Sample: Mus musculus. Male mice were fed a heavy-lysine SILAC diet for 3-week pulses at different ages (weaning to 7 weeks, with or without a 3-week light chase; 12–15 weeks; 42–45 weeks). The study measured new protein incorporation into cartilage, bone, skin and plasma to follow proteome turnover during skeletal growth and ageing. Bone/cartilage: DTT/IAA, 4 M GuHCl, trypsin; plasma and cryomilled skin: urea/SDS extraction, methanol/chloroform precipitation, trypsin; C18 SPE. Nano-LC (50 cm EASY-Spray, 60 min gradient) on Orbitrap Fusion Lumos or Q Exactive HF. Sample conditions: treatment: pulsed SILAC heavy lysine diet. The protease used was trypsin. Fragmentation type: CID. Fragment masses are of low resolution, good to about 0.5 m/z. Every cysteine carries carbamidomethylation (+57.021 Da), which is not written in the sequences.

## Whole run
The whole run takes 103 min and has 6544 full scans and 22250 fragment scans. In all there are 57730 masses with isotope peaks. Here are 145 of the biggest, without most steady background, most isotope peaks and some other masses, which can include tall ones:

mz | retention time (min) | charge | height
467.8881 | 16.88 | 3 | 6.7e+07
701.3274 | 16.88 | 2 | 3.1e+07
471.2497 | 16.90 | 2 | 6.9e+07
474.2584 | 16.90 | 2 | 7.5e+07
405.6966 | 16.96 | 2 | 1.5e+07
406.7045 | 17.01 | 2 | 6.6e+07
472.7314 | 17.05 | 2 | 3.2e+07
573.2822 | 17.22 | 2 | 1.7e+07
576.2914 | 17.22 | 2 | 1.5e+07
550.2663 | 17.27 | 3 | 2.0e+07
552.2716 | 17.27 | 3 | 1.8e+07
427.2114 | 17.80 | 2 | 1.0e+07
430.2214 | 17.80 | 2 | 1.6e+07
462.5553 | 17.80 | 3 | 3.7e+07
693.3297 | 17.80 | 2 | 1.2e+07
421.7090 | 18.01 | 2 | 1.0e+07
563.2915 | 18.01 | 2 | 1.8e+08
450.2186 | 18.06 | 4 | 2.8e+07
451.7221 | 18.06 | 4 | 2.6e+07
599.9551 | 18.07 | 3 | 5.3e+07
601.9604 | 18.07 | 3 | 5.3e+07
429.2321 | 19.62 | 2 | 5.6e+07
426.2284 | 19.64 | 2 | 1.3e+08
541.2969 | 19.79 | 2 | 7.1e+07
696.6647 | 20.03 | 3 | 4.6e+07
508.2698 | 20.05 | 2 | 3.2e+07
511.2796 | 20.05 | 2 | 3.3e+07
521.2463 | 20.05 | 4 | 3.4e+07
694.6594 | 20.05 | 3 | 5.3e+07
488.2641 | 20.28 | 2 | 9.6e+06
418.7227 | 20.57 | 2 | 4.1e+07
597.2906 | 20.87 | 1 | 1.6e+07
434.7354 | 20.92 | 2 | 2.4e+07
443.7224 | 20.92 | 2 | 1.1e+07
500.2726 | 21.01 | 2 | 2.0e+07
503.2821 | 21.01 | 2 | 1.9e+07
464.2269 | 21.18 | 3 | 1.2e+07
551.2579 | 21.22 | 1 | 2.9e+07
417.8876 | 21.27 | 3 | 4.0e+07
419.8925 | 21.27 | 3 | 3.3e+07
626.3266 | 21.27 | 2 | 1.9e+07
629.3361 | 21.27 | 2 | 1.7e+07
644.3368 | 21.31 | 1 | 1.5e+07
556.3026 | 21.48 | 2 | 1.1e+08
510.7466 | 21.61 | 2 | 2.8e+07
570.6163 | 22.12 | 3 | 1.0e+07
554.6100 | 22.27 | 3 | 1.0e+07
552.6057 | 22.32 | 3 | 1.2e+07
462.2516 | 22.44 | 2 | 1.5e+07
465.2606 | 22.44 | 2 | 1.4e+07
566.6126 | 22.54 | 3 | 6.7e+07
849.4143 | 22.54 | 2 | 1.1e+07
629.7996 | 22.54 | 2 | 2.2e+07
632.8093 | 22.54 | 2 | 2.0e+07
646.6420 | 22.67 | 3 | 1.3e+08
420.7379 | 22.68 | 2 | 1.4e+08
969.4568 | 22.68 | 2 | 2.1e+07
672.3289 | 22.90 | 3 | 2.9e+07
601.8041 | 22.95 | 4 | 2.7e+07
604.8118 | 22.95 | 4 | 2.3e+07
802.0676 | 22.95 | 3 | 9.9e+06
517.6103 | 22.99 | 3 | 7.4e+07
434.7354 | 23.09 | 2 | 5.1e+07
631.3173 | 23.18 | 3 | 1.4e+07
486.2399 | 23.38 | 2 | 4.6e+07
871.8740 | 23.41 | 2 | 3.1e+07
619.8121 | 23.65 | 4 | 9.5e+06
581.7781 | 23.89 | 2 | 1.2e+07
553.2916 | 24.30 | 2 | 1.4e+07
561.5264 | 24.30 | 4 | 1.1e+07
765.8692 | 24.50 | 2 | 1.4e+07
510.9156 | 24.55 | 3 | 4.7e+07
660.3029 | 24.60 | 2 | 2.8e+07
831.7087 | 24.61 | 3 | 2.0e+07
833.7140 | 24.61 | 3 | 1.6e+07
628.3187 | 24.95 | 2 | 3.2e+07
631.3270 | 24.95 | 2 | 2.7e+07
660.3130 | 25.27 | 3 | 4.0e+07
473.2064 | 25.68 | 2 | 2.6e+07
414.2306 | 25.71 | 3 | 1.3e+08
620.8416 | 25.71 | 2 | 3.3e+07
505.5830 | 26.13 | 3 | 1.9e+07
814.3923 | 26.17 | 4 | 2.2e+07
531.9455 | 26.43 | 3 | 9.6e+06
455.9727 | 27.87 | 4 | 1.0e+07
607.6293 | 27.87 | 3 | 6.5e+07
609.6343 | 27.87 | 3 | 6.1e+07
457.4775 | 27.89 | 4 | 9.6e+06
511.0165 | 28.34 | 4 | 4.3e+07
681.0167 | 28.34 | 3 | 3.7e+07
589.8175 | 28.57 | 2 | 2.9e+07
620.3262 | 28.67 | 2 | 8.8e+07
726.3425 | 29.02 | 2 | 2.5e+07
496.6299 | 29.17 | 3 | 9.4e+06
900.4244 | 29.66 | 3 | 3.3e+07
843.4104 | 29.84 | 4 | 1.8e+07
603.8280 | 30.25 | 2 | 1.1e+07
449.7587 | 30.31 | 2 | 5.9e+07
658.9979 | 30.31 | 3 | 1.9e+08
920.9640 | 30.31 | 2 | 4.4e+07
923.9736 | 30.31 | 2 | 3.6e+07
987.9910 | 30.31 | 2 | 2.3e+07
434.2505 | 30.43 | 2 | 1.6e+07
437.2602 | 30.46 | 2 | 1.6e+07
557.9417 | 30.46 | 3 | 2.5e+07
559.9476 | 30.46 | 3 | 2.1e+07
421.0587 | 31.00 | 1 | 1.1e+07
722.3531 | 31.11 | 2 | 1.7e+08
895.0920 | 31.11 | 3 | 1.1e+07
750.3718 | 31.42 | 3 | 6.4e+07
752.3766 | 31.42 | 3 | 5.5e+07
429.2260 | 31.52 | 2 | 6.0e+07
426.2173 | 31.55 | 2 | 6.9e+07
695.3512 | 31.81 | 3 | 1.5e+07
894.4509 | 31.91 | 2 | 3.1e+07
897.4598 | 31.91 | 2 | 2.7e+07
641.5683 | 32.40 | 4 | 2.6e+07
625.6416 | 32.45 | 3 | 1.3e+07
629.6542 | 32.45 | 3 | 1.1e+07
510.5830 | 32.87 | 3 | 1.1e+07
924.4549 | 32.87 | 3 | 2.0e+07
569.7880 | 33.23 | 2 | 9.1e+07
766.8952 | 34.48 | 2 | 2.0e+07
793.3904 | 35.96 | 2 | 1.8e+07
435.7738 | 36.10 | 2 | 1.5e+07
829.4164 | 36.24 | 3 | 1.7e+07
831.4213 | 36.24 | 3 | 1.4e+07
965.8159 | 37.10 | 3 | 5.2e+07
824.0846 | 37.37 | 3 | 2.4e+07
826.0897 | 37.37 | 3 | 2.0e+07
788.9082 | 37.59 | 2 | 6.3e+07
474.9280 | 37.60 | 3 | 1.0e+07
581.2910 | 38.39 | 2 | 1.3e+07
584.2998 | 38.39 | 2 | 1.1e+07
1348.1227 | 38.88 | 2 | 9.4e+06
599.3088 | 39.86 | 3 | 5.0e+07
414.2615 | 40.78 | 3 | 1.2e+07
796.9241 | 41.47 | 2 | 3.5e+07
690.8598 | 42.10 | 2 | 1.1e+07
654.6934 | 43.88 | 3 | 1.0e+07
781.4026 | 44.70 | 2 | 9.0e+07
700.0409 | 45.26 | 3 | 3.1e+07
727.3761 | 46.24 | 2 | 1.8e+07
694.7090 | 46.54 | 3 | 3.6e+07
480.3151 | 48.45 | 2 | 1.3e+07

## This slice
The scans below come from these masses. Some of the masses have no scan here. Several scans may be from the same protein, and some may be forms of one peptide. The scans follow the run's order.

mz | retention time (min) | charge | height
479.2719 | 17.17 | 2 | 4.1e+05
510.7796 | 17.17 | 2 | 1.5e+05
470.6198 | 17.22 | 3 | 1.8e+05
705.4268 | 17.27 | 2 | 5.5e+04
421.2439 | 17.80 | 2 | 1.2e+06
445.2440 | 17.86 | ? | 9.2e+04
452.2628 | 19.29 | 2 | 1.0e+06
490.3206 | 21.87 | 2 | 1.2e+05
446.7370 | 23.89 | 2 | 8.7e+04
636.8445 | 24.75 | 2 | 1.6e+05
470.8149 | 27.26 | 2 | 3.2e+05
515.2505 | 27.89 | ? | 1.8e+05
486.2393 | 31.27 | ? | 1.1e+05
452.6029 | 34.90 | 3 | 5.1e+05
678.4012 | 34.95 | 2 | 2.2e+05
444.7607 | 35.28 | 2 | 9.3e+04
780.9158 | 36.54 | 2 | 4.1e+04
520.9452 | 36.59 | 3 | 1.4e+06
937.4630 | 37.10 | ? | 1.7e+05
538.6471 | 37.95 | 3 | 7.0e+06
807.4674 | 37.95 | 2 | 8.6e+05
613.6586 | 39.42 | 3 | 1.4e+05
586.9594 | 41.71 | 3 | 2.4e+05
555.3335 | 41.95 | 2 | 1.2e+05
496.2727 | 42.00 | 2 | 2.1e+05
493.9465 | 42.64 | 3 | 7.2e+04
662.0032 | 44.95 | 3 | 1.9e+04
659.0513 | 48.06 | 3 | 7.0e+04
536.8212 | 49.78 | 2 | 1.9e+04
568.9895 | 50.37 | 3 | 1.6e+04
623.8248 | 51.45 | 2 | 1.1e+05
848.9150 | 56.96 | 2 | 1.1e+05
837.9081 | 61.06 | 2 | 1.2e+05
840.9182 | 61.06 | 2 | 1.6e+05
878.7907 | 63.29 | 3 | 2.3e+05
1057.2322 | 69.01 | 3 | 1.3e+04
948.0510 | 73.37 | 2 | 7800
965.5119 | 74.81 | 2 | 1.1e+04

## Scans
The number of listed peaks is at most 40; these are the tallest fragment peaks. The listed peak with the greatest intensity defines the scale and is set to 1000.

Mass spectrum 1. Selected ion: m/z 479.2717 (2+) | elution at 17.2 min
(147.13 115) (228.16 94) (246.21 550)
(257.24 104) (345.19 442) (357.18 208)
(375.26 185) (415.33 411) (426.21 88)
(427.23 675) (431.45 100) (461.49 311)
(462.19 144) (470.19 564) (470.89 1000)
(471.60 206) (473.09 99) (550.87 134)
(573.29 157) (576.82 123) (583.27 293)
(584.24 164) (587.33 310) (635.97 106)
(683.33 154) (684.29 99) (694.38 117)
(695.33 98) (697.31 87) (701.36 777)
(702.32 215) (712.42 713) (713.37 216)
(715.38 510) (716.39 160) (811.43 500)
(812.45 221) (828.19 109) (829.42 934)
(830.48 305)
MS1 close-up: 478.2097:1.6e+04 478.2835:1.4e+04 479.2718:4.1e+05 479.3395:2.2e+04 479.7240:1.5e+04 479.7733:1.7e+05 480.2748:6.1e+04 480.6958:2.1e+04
Assignments: 147.13 y1, 228.16 y2-H2O, 246.21 y2, 257.24 b2, 357.18 y3-H2O or b6 2+, 375.26 y3, 415.33 y7 2+, 470.19 prec-H2O 2+, 583.27 b5, 587.33 y5, 683.33 y6-H2O, 694.38 b6-H2O, 701.36 y6, 702.32 y6 isotope, 712.42 b6, 713.37 b6 isotope, 811.43 b7, 829.42 y7, 830.48 y7 isotope
Call: KKNPDEVK
Confidence: secure, 99%
Source protein: Parvalbumin alpha (Pvalb, P32848)

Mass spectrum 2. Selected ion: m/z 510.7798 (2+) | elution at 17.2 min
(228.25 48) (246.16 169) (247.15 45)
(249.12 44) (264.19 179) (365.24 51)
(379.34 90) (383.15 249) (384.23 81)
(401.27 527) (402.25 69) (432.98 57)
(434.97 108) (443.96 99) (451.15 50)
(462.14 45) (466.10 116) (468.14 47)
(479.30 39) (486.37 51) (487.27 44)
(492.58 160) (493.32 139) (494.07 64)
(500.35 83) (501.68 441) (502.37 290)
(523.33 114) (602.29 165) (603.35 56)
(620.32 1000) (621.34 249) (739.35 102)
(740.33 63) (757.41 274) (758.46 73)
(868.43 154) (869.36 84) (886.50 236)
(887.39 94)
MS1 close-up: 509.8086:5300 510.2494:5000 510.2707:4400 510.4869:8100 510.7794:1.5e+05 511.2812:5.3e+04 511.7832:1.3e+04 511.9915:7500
Assignments: 246.16 b2-H2O, 264.19 b2, 379.34 y7 2+, 383.15 b3-H2O, 401.27 b3, 402.25 b3 isotope, 434.97 b8 2+ or y8-H2O 2+, 443.96 y8 2+, 501.68 prec-H2O 2+, 523.33 y5, 602.29 y6-H2O, 620.32 y6, 621.34 y6 isotope, 739.35 b7, 757.41 y7, 758.46 y7 isotope, 868.43 b8, 869.36 b8 isotope, 886.50 y8, 887.39 y8 isotope
Call: K(+6)EHPGPSEK(+6)
Confidence: secure, 99%
Source protein: Triadin (Trdn, E9Q9K5)

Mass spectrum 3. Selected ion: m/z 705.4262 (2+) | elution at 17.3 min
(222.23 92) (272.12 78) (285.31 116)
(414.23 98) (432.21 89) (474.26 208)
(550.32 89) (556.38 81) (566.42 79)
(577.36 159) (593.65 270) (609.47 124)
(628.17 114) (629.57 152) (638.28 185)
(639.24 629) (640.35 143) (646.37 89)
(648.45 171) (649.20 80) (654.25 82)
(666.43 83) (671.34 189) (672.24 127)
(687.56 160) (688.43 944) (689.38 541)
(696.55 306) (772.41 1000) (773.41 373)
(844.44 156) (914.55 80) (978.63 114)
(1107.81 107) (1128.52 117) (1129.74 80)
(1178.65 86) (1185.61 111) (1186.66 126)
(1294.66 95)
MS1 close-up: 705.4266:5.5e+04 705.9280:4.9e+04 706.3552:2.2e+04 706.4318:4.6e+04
Assignments: 285.31 b3-H2O, 414.23 b4-H2O, 432.21 b4, 566.42 b5, 629.57 b11 2+ or y11-H2O 2+, 638.28 y11 2+, 696.55 prec-H2O 2+, 844.44 y7, 978.63 y8, 1107.81 y9, 1128.52 b10, 1178.65 y10
Call: K(+6)PAEK(+6)K(+6)PTTEEK(+6)
Confidence: secure, 99%
Source protein: Large ribosomal subunit protein uL4 (Rpl4, Q9D8E6)

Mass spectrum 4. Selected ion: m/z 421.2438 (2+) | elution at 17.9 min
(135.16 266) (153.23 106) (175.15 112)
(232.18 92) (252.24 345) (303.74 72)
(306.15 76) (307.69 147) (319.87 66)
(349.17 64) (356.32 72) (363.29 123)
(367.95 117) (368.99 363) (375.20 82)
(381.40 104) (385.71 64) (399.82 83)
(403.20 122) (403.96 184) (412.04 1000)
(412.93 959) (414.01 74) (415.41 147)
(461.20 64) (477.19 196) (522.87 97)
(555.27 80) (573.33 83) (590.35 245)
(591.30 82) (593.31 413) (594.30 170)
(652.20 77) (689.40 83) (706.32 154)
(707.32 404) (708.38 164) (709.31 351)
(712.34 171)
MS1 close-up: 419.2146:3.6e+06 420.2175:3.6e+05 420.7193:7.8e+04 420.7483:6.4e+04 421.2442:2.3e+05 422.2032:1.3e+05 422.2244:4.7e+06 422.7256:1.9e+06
Assignments: 135.16 y1-H2O, 153.23 y1, 232.18 b2-NH3, 252.24 y2, 363.29 y3-H2O, 381.40 y3, 412.04 prec-H2O 2+, 461.20 b4, 573.33 b5-NH3, 590.35 b5, 591.30 b5 isotope, 593.31 y5, 594.30 y5 isotope, 689.40 b6, 707.32 y6, 708.38 y6 isotope
Call: K(+6)NPDEVK(+6)
Confidence: secure, 99%
Source protein: Parvalbumin alpha (Pvalb, P32848)

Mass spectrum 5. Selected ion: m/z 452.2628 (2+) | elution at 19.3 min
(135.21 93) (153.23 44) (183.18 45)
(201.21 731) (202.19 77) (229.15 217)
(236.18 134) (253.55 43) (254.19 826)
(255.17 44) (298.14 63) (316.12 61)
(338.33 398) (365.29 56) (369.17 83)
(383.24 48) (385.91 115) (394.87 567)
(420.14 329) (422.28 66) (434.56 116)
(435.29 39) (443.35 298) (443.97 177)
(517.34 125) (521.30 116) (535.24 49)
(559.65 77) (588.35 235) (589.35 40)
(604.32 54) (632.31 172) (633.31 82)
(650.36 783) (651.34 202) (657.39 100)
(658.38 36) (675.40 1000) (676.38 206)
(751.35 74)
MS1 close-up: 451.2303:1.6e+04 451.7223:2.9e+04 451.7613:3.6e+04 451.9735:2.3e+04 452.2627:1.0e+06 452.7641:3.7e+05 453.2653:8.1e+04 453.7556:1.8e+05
Assignments: 135.21 y1-H2O, 153.23 y1, 201.21 a2, 229.15 b2, 236.18 y2-H2O, 254.19 y2, 298.14 b3-H2O, 316.12 b3, 338.33 y6 2+, 365.29 y3-H2O, 369.17 b4-H2O, 383.24 y3, 385.91 y7-H2O 2+, 394.87 y7 2+, 443.35 prec-H2O 2+, 517.34 y4, 521.30 b5, 588.35 y5, 589.35 y5 isotope, 632.31 b6-H2O, 650.36 b6, 651.34 b6 isotope, 657.39 y6-H2O, 675.40 y6, 676.38 y6 isotope, 751.35 b7
Call: DLSAK(+6)ETK(+6)
Confidence: secure, 99%
Source protein: Parvalbumin alpha (Pvalb, P32848)

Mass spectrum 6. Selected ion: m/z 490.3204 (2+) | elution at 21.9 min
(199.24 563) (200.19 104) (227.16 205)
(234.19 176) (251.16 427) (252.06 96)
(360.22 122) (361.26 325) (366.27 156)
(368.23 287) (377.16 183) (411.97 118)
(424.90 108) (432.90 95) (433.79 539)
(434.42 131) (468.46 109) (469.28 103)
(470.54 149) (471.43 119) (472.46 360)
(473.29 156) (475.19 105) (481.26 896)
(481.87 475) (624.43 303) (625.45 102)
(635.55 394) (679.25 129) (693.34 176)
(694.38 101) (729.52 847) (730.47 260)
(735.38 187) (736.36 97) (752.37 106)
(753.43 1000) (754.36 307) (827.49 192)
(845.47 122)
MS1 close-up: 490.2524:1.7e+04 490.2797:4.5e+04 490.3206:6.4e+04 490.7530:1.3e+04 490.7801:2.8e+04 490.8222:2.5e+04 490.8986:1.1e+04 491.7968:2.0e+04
Assignments: 251.16 b2, 433.79 y7 2+, 481.26 prec-H2O 2+, 693.34 b6, 694.38 b6 isotope, 729.52 y6, 730.47 y6 isotope, 827.49 b7
Call: IHSEILK(+6)K(+6)
Confidence: secure, 99%
Source protein: Glycogen phosphorylase, muscle form (Pygm, Q9WUB3)

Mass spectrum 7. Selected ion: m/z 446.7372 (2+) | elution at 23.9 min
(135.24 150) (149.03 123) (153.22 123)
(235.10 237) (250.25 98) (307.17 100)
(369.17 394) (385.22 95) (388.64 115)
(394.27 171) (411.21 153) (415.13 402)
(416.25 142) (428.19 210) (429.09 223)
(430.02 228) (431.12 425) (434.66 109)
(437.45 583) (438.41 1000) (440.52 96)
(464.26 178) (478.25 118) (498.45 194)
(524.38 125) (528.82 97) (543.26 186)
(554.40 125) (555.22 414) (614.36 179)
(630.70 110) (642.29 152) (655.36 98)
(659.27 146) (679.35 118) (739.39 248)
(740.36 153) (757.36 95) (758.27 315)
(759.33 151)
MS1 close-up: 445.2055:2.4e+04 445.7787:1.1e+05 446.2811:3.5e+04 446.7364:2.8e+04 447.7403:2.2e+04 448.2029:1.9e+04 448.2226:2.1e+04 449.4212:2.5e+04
Assignments: 153.22 y1, 415.13 y3, 416.25 y3 isotope, 437.45 prec-H2O 2+, 478.25 b4, 659.27 y5, 758.27 y6, 759.33 y6 isotope
Call: K(+6)VEDMMK(+6)
Confidence: probable, 95%
Source protein: Elongation factor 2 (Eef2, P58252)

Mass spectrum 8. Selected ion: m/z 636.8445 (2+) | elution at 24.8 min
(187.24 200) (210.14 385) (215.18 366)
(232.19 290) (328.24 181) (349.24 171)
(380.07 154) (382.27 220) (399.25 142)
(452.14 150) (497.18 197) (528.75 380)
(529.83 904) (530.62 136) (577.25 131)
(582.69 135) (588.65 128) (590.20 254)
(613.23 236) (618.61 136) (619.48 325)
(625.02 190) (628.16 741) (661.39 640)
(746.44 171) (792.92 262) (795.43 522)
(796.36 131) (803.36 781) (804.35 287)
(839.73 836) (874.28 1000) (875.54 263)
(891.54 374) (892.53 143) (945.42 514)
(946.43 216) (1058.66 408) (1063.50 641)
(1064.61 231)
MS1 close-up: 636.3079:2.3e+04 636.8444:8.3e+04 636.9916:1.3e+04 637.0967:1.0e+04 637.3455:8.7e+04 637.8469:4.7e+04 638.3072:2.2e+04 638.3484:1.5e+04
Assignments: 187.24 a2, 210.14 y2, 215.18 b2, 328.24 b3, 382.27 y4, 399.25 b4, 452.14 b5-H2O, 497.18 y5, 529.83 y11 2+, 613.23 y6-H2O, 628.16 prec-H2O 2+, 746.44 y7, 803.36 y8, 804.35 y8 isotope, 874.28 y9, 891.54 b9, 892.53 b9 isotope, 945.42 y10, 946.43 y10 isotope, 1058.66 y11, 1063.50 b11, 1064.61 b11 isotope
Call: TLLAAGDK(+6)DGDGK(+6)
Confidence: secure, 99%
Source protein: Parvalbumin alpha (Pvalb, P32848)

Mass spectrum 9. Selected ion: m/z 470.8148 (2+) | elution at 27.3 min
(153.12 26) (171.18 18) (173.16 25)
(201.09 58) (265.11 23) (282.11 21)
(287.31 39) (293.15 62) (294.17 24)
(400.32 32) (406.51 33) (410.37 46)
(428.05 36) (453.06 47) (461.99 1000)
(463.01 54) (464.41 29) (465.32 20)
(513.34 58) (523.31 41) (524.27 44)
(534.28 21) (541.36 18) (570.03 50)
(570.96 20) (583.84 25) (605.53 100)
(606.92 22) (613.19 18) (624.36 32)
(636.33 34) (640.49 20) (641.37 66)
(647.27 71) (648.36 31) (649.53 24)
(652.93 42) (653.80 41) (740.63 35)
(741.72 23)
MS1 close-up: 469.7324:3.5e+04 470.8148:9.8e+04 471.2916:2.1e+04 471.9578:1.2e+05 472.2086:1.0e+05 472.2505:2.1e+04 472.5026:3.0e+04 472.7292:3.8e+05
Assignments: 153.12 y1, 173.16 a2, 201.09 b2, 282.11 b3-H2O, 287.31 y2, 400.32 y3, 461.99 prec-H2O 2+, 523.31 b5-H2O, 524.27 b5-NH3, 541.36 b5, 624.36 y5-NH3, 636.33 b6-H2O, 641.37 y5, 740.63 y6
Call: EAVQLLK(+6)K(+6)
Confidence: secure, 99%
Source protein: Large ribosomal subunit protein uL4 (Rpl4, Q9D8E6)

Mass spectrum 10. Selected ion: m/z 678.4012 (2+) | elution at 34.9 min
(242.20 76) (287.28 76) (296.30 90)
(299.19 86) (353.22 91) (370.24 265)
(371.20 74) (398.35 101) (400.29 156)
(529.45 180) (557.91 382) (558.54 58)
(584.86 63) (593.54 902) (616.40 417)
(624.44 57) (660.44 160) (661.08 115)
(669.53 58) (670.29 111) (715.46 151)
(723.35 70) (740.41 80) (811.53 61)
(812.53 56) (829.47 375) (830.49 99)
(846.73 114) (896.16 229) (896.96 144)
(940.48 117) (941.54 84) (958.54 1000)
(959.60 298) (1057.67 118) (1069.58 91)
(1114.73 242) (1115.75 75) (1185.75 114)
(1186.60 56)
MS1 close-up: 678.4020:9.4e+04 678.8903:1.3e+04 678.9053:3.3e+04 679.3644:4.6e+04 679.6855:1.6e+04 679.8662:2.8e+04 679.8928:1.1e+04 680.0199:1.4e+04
Assignments: 242.20 b3, 287.28 y2, 299.19 b4, 370.24 a5, 398.35 b5, 400.29 y3, 529.45 y4 or y9 2+, 557.91 y10 2+, 593.54 y11 2+, 616.40 y5, 624.44 b7-NH3, 669.53 prec-H2O 2+, 715.46 y6, 723.35 b8-NH3, 740.41 b8, 811.53 y7-H2O, 829.47 y7, 830.49 y7 isotope, 940.48 y8-H2O, 958.54 y8, 959.60 y8 isotope, 1057.67 y9, 1069.58 b11, 1114.73 y10, 1115.75 y10 isotope, 1185.75 y11
Call: GLAGVENVSELK(+6)K(+6)
Confidence: secure, 99%
Source protein: Glycogen phosphorylase, muscle form (Pygm, Q9WUB3)

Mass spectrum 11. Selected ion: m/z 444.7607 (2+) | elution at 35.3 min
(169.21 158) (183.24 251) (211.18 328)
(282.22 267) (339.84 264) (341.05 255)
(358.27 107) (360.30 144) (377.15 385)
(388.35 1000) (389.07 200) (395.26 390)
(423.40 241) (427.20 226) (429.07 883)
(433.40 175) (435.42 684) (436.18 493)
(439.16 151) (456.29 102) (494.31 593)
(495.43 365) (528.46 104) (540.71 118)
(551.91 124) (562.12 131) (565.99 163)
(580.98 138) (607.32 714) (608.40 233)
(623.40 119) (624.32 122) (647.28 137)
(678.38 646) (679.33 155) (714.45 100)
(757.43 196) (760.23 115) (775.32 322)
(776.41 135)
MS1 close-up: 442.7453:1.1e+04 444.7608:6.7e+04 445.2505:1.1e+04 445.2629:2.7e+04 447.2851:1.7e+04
Assignments: 183.24 a2, 211.18 b2, 282.22 b3, 339.84 y6 2+, 388.35 y7 2+, 395.26 y3, 435.42 prec-H2O 2+, 494.31 b5, 607.32 y5, 608.40 y5 isotope, 623.40 b6, 678.38 y6, 679.33 y6 isotope, 757.43 b7, 775.32 y7, 776.41 y7 isotope
Call: LPAPDEK(+6)I
Confidence: secure, 99%
Source protein: Glycogen phosphorylase, muscle form (Pygm, Q9WUB3)

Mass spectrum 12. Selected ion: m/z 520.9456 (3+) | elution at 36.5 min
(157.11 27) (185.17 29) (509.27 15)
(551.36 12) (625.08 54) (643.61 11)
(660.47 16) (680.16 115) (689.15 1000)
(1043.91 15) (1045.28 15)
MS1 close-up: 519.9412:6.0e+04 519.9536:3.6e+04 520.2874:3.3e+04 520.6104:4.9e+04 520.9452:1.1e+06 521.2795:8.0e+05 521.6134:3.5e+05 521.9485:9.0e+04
Assignments: 157.11 a2, 185.17 b2, 625.08 y11 2+, 680.16 y13-H2O 2+, 689.15 y13 2+
Call: AIGAFAAADSFDHK(+6)K(+6)
Confidence: probable, 90%
Source protein: Parvalbumin alpha (Pvalb, P32848)

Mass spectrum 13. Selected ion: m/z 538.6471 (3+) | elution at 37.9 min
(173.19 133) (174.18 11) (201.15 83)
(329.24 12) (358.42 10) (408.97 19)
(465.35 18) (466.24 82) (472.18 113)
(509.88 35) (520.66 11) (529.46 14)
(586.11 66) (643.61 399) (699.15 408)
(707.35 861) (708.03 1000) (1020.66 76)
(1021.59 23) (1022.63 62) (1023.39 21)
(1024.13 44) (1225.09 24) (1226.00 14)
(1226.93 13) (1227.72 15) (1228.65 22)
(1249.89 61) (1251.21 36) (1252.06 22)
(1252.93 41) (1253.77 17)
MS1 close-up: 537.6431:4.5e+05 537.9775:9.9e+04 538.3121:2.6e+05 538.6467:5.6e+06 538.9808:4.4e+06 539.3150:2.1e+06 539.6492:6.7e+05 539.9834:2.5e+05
Assignments: 173.19 a2, 201.15 b2, 329.24 b3, 466.24 y12-H2O 3+, 472.18 y12 3+, 509.88 y13 3+, 586.11 y10 2+, 643.61 y11 2+, 707.35 y12 2+
Call: SLQDLQLTNNK(+6)ISK(+6)
Confidence: secure, 99%
Source protein: Lumican (Lum, P51885)

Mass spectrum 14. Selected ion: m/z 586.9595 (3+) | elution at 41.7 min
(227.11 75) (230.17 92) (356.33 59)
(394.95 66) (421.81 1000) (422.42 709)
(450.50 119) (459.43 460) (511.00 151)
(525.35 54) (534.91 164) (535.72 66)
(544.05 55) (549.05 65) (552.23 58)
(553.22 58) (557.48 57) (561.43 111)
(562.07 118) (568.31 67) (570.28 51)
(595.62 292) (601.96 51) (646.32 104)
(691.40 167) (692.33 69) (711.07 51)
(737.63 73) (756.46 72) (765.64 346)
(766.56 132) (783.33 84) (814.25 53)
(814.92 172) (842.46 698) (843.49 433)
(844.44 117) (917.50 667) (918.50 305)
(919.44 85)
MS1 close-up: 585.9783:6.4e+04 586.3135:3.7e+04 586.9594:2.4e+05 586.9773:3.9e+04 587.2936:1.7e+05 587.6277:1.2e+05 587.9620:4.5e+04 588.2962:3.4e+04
Assignments: 230.17 b3, 394.95 b8 2+, 421.81 y7 2+, 450.50 b9-H2O 2+, 459.43 b9 2+, 511.00 y13 3+, 534.91 y9 2+, 557.48 b11 2+, 646.32 y5, 691.40 b7, 692.33 b7 isotope, 765.64 y13 2+, 842.46 y7, 843.49 y7 isotope, 917.50 b9, 918.50 b9 isotope
Call: GGDPTK(+6)EPEPVVHYDI
Confidence: secure, 99%
Source protein: NADH dehydrogenase [ubiquinone] 1 beta subcomplex subunit 8, mitochondrial (Ndufb8, Q9D6J5)

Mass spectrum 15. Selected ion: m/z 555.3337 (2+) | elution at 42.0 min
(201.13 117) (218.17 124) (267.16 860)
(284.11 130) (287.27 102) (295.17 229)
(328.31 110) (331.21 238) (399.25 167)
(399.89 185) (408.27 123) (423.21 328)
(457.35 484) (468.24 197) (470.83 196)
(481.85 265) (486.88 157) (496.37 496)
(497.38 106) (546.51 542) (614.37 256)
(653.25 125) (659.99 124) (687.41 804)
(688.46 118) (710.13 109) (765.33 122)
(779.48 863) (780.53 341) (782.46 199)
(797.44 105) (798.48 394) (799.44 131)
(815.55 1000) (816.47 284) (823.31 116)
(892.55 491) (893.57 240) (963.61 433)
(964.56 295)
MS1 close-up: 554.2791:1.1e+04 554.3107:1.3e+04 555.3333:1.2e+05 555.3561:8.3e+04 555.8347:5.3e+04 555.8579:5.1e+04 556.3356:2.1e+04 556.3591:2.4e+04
Assignments: 267.16 a2, 287.27 y2, 295.17 b2, 408.27 y7 2+, 423.21 b3, 457.35 y4, 481.85 y8 2+, 546.51 prec-H2O 2+, 653.25 b5, 687.41 y6, 688.46 y6 isotope, 798.48 y7-NH3, 799.44 y7-NH3 isotope, 815.55 y7, 816.47 y7 isotope, 823.31 b7
Call: FFQMVGLK(+6)K(+6)
Confidence: secure, 99%
Source protein: Parvalbumin alpha (Pvalb, P32848)

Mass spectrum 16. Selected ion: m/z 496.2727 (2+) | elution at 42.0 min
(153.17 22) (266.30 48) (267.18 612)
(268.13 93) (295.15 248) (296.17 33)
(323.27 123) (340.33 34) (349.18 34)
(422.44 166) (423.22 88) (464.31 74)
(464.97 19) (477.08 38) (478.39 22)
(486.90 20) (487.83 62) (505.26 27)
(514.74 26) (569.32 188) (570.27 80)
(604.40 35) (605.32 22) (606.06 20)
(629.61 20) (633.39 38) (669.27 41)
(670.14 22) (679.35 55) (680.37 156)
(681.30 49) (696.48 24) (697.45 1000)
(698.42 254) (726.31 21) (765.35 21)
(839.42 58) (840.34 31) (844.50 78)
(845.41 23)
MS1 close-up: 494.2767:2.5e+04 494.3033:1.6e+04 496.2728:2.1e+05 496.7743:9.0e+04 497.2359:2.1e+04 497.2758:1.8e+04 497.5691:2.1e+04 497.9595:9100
Relative to scan 15, the neutral mass is about 118.12 Da lighter. The peaks in common include that scan's b2 and b3. Moved by the same mass, divided by the ion's charge: scan 15's y6 to 569.32 (y5 here), y7 to 697.45 (y6 here), y7 2+ to 349.18 (y6 2+ here).
Assignments: 153.17 y1, 266.30 y2, 267.18 a2, 295.15 b2, 323.27 y3, 349.18 y6 2+, 422.44 y4, 423.22 b3, 569.32 y5, 570.27 b4, 669.27 b5, 670.14 b5 isotope, 680.37 y6-NH3, 681.30 y6-NH3 isotope, 697.45 y6, 698.42 y6 isotope, 726.31 b6, 839.42 b7, 840.34 b7 isotope, 844.50 y7, 845.41 y7 isotope
Call: FFQM(ox)VGLK(+6)
Confidence: secure, 99%
Source protein: Parvalbumin alpha (Pvalb, P32848)

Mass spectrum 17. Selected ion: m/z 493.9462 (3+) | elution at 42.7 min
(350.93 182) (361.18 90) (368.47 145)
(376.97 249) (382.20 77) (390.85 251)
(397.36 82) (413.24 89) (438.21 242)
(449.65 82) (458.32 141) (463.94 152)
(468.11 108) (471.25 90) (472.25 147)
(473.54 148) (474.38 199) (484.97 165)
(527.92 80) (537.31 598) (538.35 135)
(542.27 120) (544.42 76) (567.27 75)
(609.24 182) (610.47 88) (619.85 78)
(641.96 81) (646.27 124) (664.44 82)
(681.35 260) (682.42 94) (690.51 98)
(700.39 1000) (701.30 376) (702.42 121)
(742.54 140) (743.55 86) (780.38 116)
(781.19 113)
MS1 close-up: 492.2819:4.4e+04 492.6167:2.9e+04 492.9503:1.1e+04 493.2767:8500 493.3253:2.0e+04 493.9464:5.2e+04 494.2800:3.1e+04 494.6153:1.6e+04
Assignments: 350.93 y6 2+, 390.85 b7 2+, 438.21 y4, 472.25 b8 2+, 537.31 y5, 538.35 y5 isotope, 567.27 b5, 664.44 b12 2+, 681.35 b6, 682.42 b6 isotope, 700.39 y6, 701.30 y6 isotope, 780.38 b7
Call: VK(+6)DFANVYVDAVK(+6)
Confidence: secure, 99%
Source protein: Apolipoprotein A-I (Apoa1, Q00623)

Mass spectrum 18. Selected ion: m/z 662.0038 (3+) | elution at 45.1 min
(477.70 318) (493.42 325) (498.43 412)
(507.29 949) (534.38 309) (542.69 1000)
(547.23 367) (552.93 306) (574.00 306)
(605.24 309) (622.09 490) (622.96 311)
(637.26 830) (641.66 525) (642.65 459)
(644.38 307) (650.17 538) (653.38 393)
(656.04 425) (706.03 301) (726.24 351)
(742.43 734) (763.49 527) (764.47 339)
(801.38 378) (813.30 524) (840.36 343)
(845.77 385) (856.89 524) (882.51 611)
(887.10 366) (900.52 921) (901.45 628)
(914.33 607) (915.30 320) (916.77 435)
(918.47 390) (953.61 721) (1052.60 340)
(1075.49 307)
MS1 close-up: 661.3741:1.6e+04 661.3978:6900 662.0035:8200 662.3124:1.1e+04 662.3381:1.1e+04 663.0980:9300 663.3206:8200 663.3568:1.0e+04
Assignments: 498.43 y4, 507.29 b9 2+, 542.69 b10 2+, 622.09 b12 2+, 656.04 prec-H2O 3+, 742.43 y6, 900.52 y8, 901.45 y8 isotope, 914.33 b8, 915.30 b8 isotope, 916.77 b17 2+
Call: GHVFEESQVAGTPM(ox)FVVK(+6)
Confidence: uncertain, 40%
Close rivals: GHVFEESQVAGTP(ox)MFVVK(+6) (uncertain, 40%)
Localization is not certain.
Source protein: Elongation factor 2 (Eef2, P58252), if the peptide is right

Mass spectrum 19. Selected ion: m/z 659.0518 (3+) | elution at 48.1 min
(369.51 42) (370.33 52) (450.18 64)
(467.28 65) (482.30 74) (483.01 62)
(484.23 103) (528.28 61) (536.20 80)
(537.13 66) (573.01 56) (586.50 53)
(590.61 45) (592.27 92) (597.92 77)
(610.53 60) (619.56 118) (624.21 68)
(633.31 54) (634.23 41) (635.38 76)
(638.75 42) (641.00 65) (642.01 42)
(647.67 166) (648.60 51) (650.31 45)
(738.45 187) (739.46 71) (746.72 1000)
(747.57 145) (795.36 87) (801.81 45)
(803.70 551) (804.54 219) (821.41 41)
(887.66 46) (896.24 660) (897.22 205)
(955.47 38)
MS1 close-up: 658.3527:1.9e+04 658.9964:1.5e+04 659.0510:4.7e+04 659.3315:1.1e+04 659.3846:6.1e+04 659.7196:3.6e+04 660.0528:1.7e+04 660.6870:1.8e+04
Assignments: 467.28 b5-NH3, 484.23 b5, 536.20 y15 3+, 590.61 y11 2+, 633.31 y6, 647.67 y12 2+, 746.72 y14 2+, 803.70 y15 2+, 896.24 y17 2+
Call: ALGQNPTNAEVLK(+6)VLGNPK(+6)
Confidence: probable, 85%
Source protein: Myosin light polypeptide 6 (Myl6, Q60605) (or a close relative)

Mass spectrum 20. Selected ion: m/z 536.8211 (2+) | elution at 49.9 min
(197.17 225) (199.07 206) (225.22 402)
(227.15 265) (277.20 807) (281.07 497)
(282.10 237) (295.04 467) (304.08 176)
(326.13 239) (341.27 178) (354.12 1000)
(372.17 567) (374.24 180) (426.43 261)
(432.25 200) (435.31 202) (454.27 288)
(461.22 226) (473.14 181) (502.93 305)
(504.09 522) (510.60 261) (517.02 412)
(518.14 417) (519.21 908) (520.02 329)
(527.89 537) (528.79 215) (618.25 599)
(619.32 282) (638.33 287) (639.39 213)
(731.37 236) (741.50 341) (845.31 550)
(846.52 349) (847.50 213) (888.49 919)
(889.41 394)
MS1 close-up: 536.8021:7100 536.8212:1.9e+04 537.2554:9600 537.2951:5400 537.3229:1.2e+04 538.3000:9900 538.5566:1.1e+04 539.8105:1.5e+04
Assignments: none
Call: unassigned

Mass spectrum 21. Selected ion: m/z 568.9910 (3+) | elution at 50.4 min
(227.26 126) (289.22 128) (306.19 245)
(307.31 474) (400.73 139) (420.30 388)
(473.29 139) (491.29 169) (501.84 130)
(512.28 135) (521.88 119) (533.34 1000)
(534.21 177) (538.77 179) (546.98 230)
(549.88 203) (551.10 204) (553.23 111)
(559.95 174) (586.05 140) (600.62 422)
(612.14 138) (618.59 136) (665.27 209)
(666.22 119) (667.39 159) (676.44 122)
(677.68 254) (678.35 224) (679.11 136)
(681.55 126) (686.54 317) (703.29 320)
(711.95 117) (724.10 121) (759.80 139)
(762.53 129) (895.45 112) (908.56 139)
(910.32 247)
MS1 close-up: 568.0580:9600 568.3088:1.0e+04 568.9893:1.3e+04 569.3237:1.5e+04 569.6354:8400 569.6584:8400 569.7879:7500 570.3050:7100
Assignments: 289.22 y3-H2O, 306.19 a2, 307.31 y3, 420.30 y4, 491.29 y9 2+, 501.84 b7 2+, 533.34 y5, 534.21 y5 isotope, 686.54 y12 2+, 703.29 y7, 759.80 y13 2+
Call: WFQQK(+6)YDGIILPGK(+6)
Confidence: secure, 98%
Source protein: Large ribosomal subunit protein uL5 (Rpl11, Q9CXW4)

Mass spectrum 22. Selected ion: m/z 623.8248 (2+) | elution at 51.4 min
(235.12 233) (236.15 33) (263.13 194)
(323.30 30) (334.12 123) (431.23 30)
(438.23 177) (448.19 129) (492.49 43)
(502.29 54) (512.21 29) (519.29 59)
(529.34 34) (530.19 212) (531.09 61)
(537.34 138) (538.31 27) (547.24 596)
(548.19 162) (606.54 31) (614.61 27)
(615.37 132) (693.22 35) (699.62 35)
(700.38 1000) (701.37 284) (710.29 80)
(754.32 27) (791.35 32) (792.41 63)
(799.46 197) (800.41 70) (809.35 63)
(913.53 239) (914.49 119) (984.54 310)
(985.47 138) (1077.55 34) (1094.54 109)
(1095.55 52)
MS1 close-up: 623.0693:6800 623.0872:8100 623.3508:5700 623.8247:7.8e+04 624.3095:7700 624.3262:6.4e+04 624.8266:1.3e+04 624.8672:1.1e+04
Compared with scan 17, the neutral mass is about 233.18 Da lighter. The peaks in common include that scan's y4, y5 and y6. Moved by the same mass: scan 17's b5 to 334.12 (b3 here), b6 to 448.19 (b4 here), b7 to 547.24 (b5 here).
Assignments: 235.12 a2, 263.13 b2, 323.30 y3, 334.12 b3, 431.23 b4-NH3, 438.23 y4, 448.19 b4, 529.34 b5-H2O, 530.19 b5-NH3, 531.09 b5-NH3 isotope, 537.34 y5, 538.31 y5 isotope, 547.24 b5, 548.19 b5 isotope, 693.22 b6-NH3, 700.38 y6, 701.37 y6 isotope, 710.29 b6, 791.35 b7-H2O, 792.41 b7-NH3, 799.46 y7, 800.41 y7 isotope, 809.35 b7, 913.53 y8, 914.49 y8 isotope, 984.54 y9, 985.47 y9 isotope, 1077.55 b10-NH3, 1094.54 b10, 1095.55 b10 isotope
Call: DFANVYVDAVK(+6)
Confidence: secure, 99%
Source protein: Apolipoprotein A-I (Apoa1, Q00623)

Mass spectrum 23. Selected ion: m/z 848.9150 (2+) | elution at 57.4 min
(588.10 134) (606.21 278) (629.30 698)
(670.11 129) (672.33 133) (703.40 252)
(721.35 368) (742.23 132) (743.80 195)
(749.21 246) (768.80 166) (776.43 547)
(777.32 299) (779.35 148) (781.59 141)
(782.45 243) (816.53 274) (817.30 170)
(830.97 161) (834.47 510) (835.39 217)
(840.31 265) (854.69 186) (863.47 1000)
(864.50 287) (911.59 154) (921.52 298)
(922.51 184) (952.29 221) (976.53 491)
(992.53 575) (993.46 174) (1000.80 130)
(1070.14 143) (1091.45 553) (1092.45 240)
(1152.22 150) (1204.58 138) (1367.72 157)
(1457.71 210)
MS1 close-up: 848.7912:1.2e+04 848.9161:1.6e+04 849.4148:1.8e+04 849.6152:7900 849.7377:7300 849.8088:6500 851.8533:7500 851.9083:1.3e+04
Assignments: 606.21 b5, 629.30 y5, 703.40 b6-H2O, 721.35 b6, 776.43 y6, 777.32 y6 isotope, 816.53 b7-H2O, 834.47 b7, 835.39 b7 isotope, 863.47 y7, 864.50 y7 isotope, 921.52 b8, 922.51 b8 isotope, 976.53 y8, 1091.45 y9, 1092.45 y9 isotope, 1204.58 y10, 1367.72 y11, 1457.71 b12
Call: SLEYLDLSFNQM(ox)SK(+6)
Confidence: secure, 99%
Source protein: Lumican (Lum, P51885)

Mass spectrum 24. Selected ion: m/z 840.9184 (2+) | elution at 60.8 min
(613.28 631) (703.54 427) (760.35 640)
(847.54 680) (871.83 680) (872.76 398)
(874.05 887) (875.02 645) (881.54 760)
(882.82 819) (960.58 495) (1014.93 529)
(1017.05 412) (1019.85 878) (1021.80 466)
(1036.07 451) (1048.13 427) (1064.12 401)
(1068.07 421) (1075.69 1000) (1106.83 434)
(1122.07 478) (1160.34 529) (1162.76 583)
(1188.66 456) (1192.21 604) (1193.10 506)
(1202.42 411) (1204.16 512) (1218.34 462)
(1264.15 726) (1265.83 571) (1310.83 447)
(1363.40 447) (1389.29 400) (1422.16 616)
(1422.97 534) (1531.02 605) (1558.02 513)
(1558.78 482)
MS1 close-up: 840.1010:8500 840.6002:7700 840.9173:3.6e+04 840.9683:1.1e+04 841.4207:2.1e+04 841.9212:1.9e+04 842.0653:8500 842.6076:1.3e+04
Relative to scan 23, this peptide measures about 15.99 Da lighter. Moved by the same mass: scan 23's y5 to 613.28, y6 to 760.35, y7 to 847.54, y8 to 960.58, y9 to 1075.69.
Assignments: 613.28 y5, 760.35 y6, 847.54 y7, 960.58 y8, 1075.69 y9, 1188.66 y10, 1310.83 b11
Call: SLEYLDLSFNQMSK(+6)
Confidence: secure, 99%
Source protein: Lumican (Lum, P51885)

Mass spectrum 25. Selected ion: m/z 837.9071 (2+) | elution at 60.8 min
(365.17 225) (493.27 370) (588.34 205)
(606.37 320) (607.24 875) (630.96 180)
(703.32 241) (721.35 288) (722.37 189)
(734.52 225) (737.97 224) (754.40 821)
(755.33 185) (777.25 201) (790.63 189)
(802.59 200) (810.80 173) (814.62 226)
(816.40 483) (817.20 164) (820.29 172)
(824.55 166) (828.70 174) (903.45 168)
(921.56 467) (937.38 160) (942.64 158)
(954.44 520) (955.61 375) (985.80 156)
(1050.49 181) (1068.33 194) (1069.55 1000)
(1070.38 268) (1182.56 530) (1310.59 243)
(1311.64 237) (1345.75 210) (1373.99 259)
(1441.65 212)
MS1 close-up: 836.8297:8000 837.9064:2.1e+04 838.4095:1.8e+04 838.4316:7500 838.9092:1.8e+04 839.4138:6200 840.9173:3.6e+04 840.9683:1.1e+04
Compared with scan 24, this peptide measures about 6.02 Da lighter. Recurring here: scan 24's b11. Shifted by that mass: that scan's y5 to 607.24, y6 to 754.40, y8 to 954.44, y9 to 1069.55, y10 to 1182.56.
Assignments: 365.17 y3, 493.27 y4 or b4, 588.34 b5-H2O, 606.37 b5, 607.24 y5, 703.32 b6-H2O, 721.35 b6, 737.97 y12 2+, 754.40 y6, 755.33 y6 isotope, 816.40 b7-H2O, 817.20 b7-H2O isotope, 903.45 b8-H2O, 921.56 b8, 937.38 y8-NH3, 954.44 y8, 955.61 y8 isotope, 1050.49 b9-H2O, 1069.55 y9, 1070.38 y9 isotope, 1182.56 y10, 1310.59 b11, 1311.64 b11 isotope, 1345.75 y11, 1441.65 b12
Call: SLEYLDLSFNQMSK
Confidence: secure, 99%
Source protein: Lumican (Lum, P51885)

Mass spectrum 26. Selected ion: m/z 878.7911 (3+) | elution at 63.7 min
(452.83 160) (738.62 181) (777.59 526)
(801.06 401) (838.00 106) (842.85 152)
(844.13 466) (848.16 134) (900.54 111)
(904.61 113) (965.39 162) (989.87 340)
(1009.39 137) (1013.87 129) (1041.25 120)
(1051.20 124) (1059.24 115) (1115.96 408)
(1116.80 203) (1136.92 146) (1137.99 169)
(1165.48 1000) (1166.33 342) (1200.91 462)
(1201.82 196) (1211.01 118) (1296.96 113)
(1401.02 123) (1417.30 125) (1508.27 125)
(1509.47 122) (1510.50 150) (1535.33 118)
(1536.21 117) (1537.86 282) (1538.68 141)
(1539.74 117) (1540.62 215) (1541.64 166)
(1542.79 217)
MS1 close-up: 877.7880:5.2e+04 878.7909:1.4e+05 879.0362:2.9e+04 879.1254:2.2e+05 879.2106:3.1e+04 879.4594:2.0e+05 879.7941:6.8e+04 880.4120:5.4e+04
Assignments: 801.06 b24 3+, 844.13 y16 2+, 1059.24 b21 2+, 1115.96 b22 2+, 1165.48 b23 2+, 1200.91 b24 2+, 1211.01 y24 2+
Call: TLLAAGDK(+6)DGDGK(+6)IGVEEFSTLVAES
Confidence: uncertain, 40%
Source protein: Parvalbumin alpha (Pvalb, P32848), if the peptide is right

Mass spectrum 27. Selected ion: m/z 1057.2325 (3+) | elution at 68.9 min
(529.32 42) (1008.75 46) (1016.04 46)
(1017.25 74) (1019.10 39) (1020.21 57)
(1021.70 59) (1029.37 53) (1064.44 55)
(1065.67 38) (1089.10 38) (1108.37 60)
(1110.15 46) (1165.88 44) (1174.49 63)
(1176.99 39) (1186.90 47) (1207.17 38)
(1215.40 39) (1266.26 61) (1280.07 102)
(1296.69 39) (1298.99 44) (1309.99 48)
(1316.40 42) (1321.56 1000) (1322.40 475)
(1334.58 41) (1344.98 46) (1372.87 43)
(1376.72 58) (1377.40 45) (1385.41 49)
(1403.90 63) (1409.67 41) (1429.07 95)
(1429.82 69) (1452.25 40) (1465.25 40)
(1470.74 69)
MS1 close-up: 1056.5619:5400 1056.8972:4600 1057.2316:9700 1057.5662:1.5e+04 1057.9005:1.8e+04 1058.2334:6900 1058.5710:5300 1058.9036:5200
Assignments: 529.32 b5, 1108.37 y21 2+, 1165.88 y22 2+, 1215.40 y23 2+, 1280.07 y11, 1321.56 y25 2+, 1385.41 y26 2+, 1409.67 b27 2+, 1429.07 y27 2+
Call: ELASQPDVDGFLVGGASLK(+6)PEFVDIINAK(+6)Q
Confidence: uncertain, 60%
Source protein: Triosephosphate isomerase (Tpi1, P17751), if the peptide is right

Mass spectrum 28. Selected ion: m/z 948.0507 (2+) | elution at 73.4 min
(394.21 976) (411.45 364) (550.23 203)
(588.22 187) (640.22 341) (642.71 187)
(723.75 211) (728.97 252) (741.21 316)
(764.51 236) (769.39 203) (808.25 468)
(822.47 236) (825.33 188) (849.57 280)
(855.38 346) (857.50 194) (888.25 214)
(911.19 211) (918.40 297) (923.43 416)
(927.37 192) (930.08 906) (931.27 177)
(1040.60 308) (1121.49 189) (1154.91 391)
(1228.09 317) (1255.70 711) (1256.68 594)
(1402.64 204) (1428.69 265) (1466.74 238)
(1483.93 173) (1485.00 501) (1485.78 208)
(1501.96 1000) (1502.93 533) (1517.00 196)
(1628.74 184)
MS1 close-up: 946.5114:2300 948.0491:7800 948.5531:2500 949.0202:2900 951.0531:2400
Assignments: 394.21 y4, 640.22 y6 or b6, 741.21 y7 or b7, 855.38 y8, 923.43 b9-H2O, 1040.60 b10, 1154.91 y11 or b11, 1255.70 y12, 1256.68 y12 isotope, 1402.64 b13, 1483.93 b14-H2O, 1501.96 b14, 1502.93 b14 isotope
Call: ILVNSITSLVNTFVPSGK(+6)
Confidence: probable, 90%
Source protein: Acid ceramidase (Asah1, Q9WV54)

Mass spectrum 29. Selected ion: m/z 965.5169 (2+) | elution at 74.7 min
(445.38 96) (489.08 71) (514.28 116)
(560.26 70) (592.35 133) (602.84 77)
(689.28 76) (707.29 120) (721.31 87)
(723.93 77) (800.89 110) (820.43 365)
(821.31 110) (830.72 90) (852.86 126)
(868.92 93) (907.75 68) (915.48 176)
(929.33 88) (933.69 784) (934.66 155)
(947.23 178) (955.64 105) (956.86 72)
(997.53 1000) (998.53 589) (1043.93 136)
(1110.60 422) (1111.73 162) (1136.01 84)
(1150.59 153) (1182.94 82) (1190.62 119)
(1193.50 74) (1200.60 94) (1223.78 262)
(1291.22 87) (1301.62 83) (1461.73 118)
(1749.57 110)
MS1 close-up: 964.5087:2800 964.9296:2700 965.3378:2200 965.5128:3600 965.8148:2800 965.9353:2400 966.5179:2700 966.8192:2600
Assignments: 514.28 y4, 689.28 b6-H2O, 707.29 b6, 820.43 b7, 821.31 b7 isotope, 915.48 b8-H2O, 997.53 y9, 998.53 y9 isotope, 1110.60 y10, 1111.73 y10 isotope, 1200.60 b11, 1223.78 y11, 1301.62 b12
Call: DSYIEVLLPLGTDPELR
Confidence: probable, 90%
Source protein: Acyl-coenzyme A thioesterase 9, mitochondrial (Acot9, Q9R0X4) (or a close relative)

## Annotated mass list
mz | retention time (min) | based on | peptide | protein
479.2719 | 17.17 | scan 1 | KKNPDEVK | Pvalb
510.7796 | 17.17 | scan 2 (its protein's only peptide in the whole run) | K(+6)EHPGPSEK(+6) | Trdn (rests on one peptide)
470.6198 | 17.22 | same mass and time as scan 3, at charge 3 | K(+6)PAEK(+6)K(+6)PTTEEK(+6) | Rpl4
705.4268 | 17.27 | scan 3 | K(+6)PAEK(+6)K(+6)PTTEEK(+6) | Rpl4
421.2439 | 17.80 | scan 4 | K(+6)NPDEVK(+6) | Pvalb
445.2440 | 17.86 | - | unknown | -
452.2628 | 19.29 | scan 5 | DLSAK(+6)ETK(+6) | Pvalb
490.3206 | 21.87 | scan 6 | IHSEILK(+6)K(+6) | Pygm
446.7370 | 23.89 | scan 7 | K(+6)VEDMMK(+6) | Eef2
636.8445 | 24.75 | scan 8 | TLLAAGDK(+6)DGDGK(+6) | Pvalb
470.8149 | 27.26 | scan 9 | EAVQLLK(+6)K(+6) | Rpl4
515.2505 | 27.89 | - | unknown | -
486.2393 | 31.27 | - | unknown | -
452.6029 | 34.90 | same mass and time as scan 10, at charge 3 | GLAGVENVSELK(+6)K(+6) | Pygm
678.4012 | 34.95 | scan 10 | GLAGVENVSELK(+6)K(+6) | Pygm
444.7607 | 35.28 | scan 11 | LPAPDEK(+6)I | Pygm
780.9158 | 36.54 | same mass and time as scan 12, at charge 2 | AIGAFAAADSFDHK(+6)K(+6) | Pvalb
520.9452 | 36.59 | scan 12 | AIGAFAAADSFDHK(+6)K(+6) | Pvalb
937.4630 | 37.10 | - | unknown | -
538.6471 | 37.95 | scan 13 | SLQDLQLTNNK(+6)ISK(+6) | Lum
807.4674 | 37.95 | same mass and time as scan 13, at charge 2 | SLQDLQLTNNK(+6)ISK(+6) | Lum
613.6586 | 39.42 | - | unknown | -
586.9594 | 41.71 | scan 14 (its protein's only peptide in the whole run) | GGDPTK(+6)EPEPVVHYDI | Ndufb8 (rests on one peptide)
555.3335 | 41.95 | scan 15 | FFQMVGLK(+6)K(+6) | Pvalb
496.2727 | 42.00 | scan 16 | FFQM(ox)VGLK(+6) | Pvalb
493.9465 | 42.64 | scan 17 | VK(+6)DFANVYVDAVK(+6) | Apoa1
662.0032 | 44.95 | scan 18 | GHVFEESQVAGTPM(ox)FVVK(+6) (only a guess) | Eef2, if the peptide is right
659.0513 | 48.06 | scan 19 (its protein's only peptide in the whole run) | ALGQNPTNAEVLK(+6)VLGNPK(+6) | Myl6 (or a close relative) (rests on one peptide)
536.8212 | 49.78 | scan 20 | unknown | -
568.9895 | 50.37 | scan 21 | WFQQK(+6)YDGIILPGK(+6) | Rpl11
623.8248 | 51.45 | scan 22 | DFANVYVDAVK(+6) | Apoa1
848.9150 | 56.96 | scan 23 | SLEYLDLSFNQM(ox)SK(+6) | Lum
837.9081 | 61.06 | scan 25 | SLEYLDLSFNQMSK | Lum
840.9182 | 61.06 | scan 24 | SLEYLDLSFNQMSK(+6) | Lum
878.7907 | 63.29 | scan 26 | TLLAAGDK(+6)DGDGK(+6)IGVEEFSTLVAES (only a guess) | Pvalb, if the peptide is right
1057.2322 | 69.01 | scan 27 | ELASQPDVDGFLVGGASLK(+6)PEFVDIINAK(+6)Q (uncertain) | Tpi1, if the peptide is right
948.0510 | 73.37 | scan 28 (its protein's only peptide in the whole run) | ILVNSITSLVNTFVPSGK(+6) | Asah1 (rests on one peptide)
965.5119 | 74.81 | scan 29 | DSYIEVLLPLGTDPELR | Acot9 (or a close relative)

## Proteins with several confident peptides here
- Scans 1, 4, 5, 8, 12, 15 and 16: 7 peptides of Parvalbumin alpha (Pvalb, P32848). These scans cover residues 15-45 and 77-97 of its 110 residues. Scan 26 may belong here too.
- Scans 3 and 9: 2 peptides of Large ribosomal subunit protein uL4 (Rpl4, Q9D8E6). These scans cover residues 166-173 and 404-415 of its 419 residues.
- Scans 6, 10 and 11: 3 peptides of Glycogen phosphorylase, muscle form (Pygm, Q9WUB3). These scans cover residues 18-30, 459-466 and 835-842 of its 842 residues.
- Scans 13, 23, 24 and 25: 2 peptides of Lumican (Lum, P51885). These scans cover residues 138-151 and 185-198 of its 338 residues.
- Scans 17 and 22: 2 peptides of Apolipoprotein A-I (Apoa1, Q00623). These scans cover residues 34-46 of its 264 residues.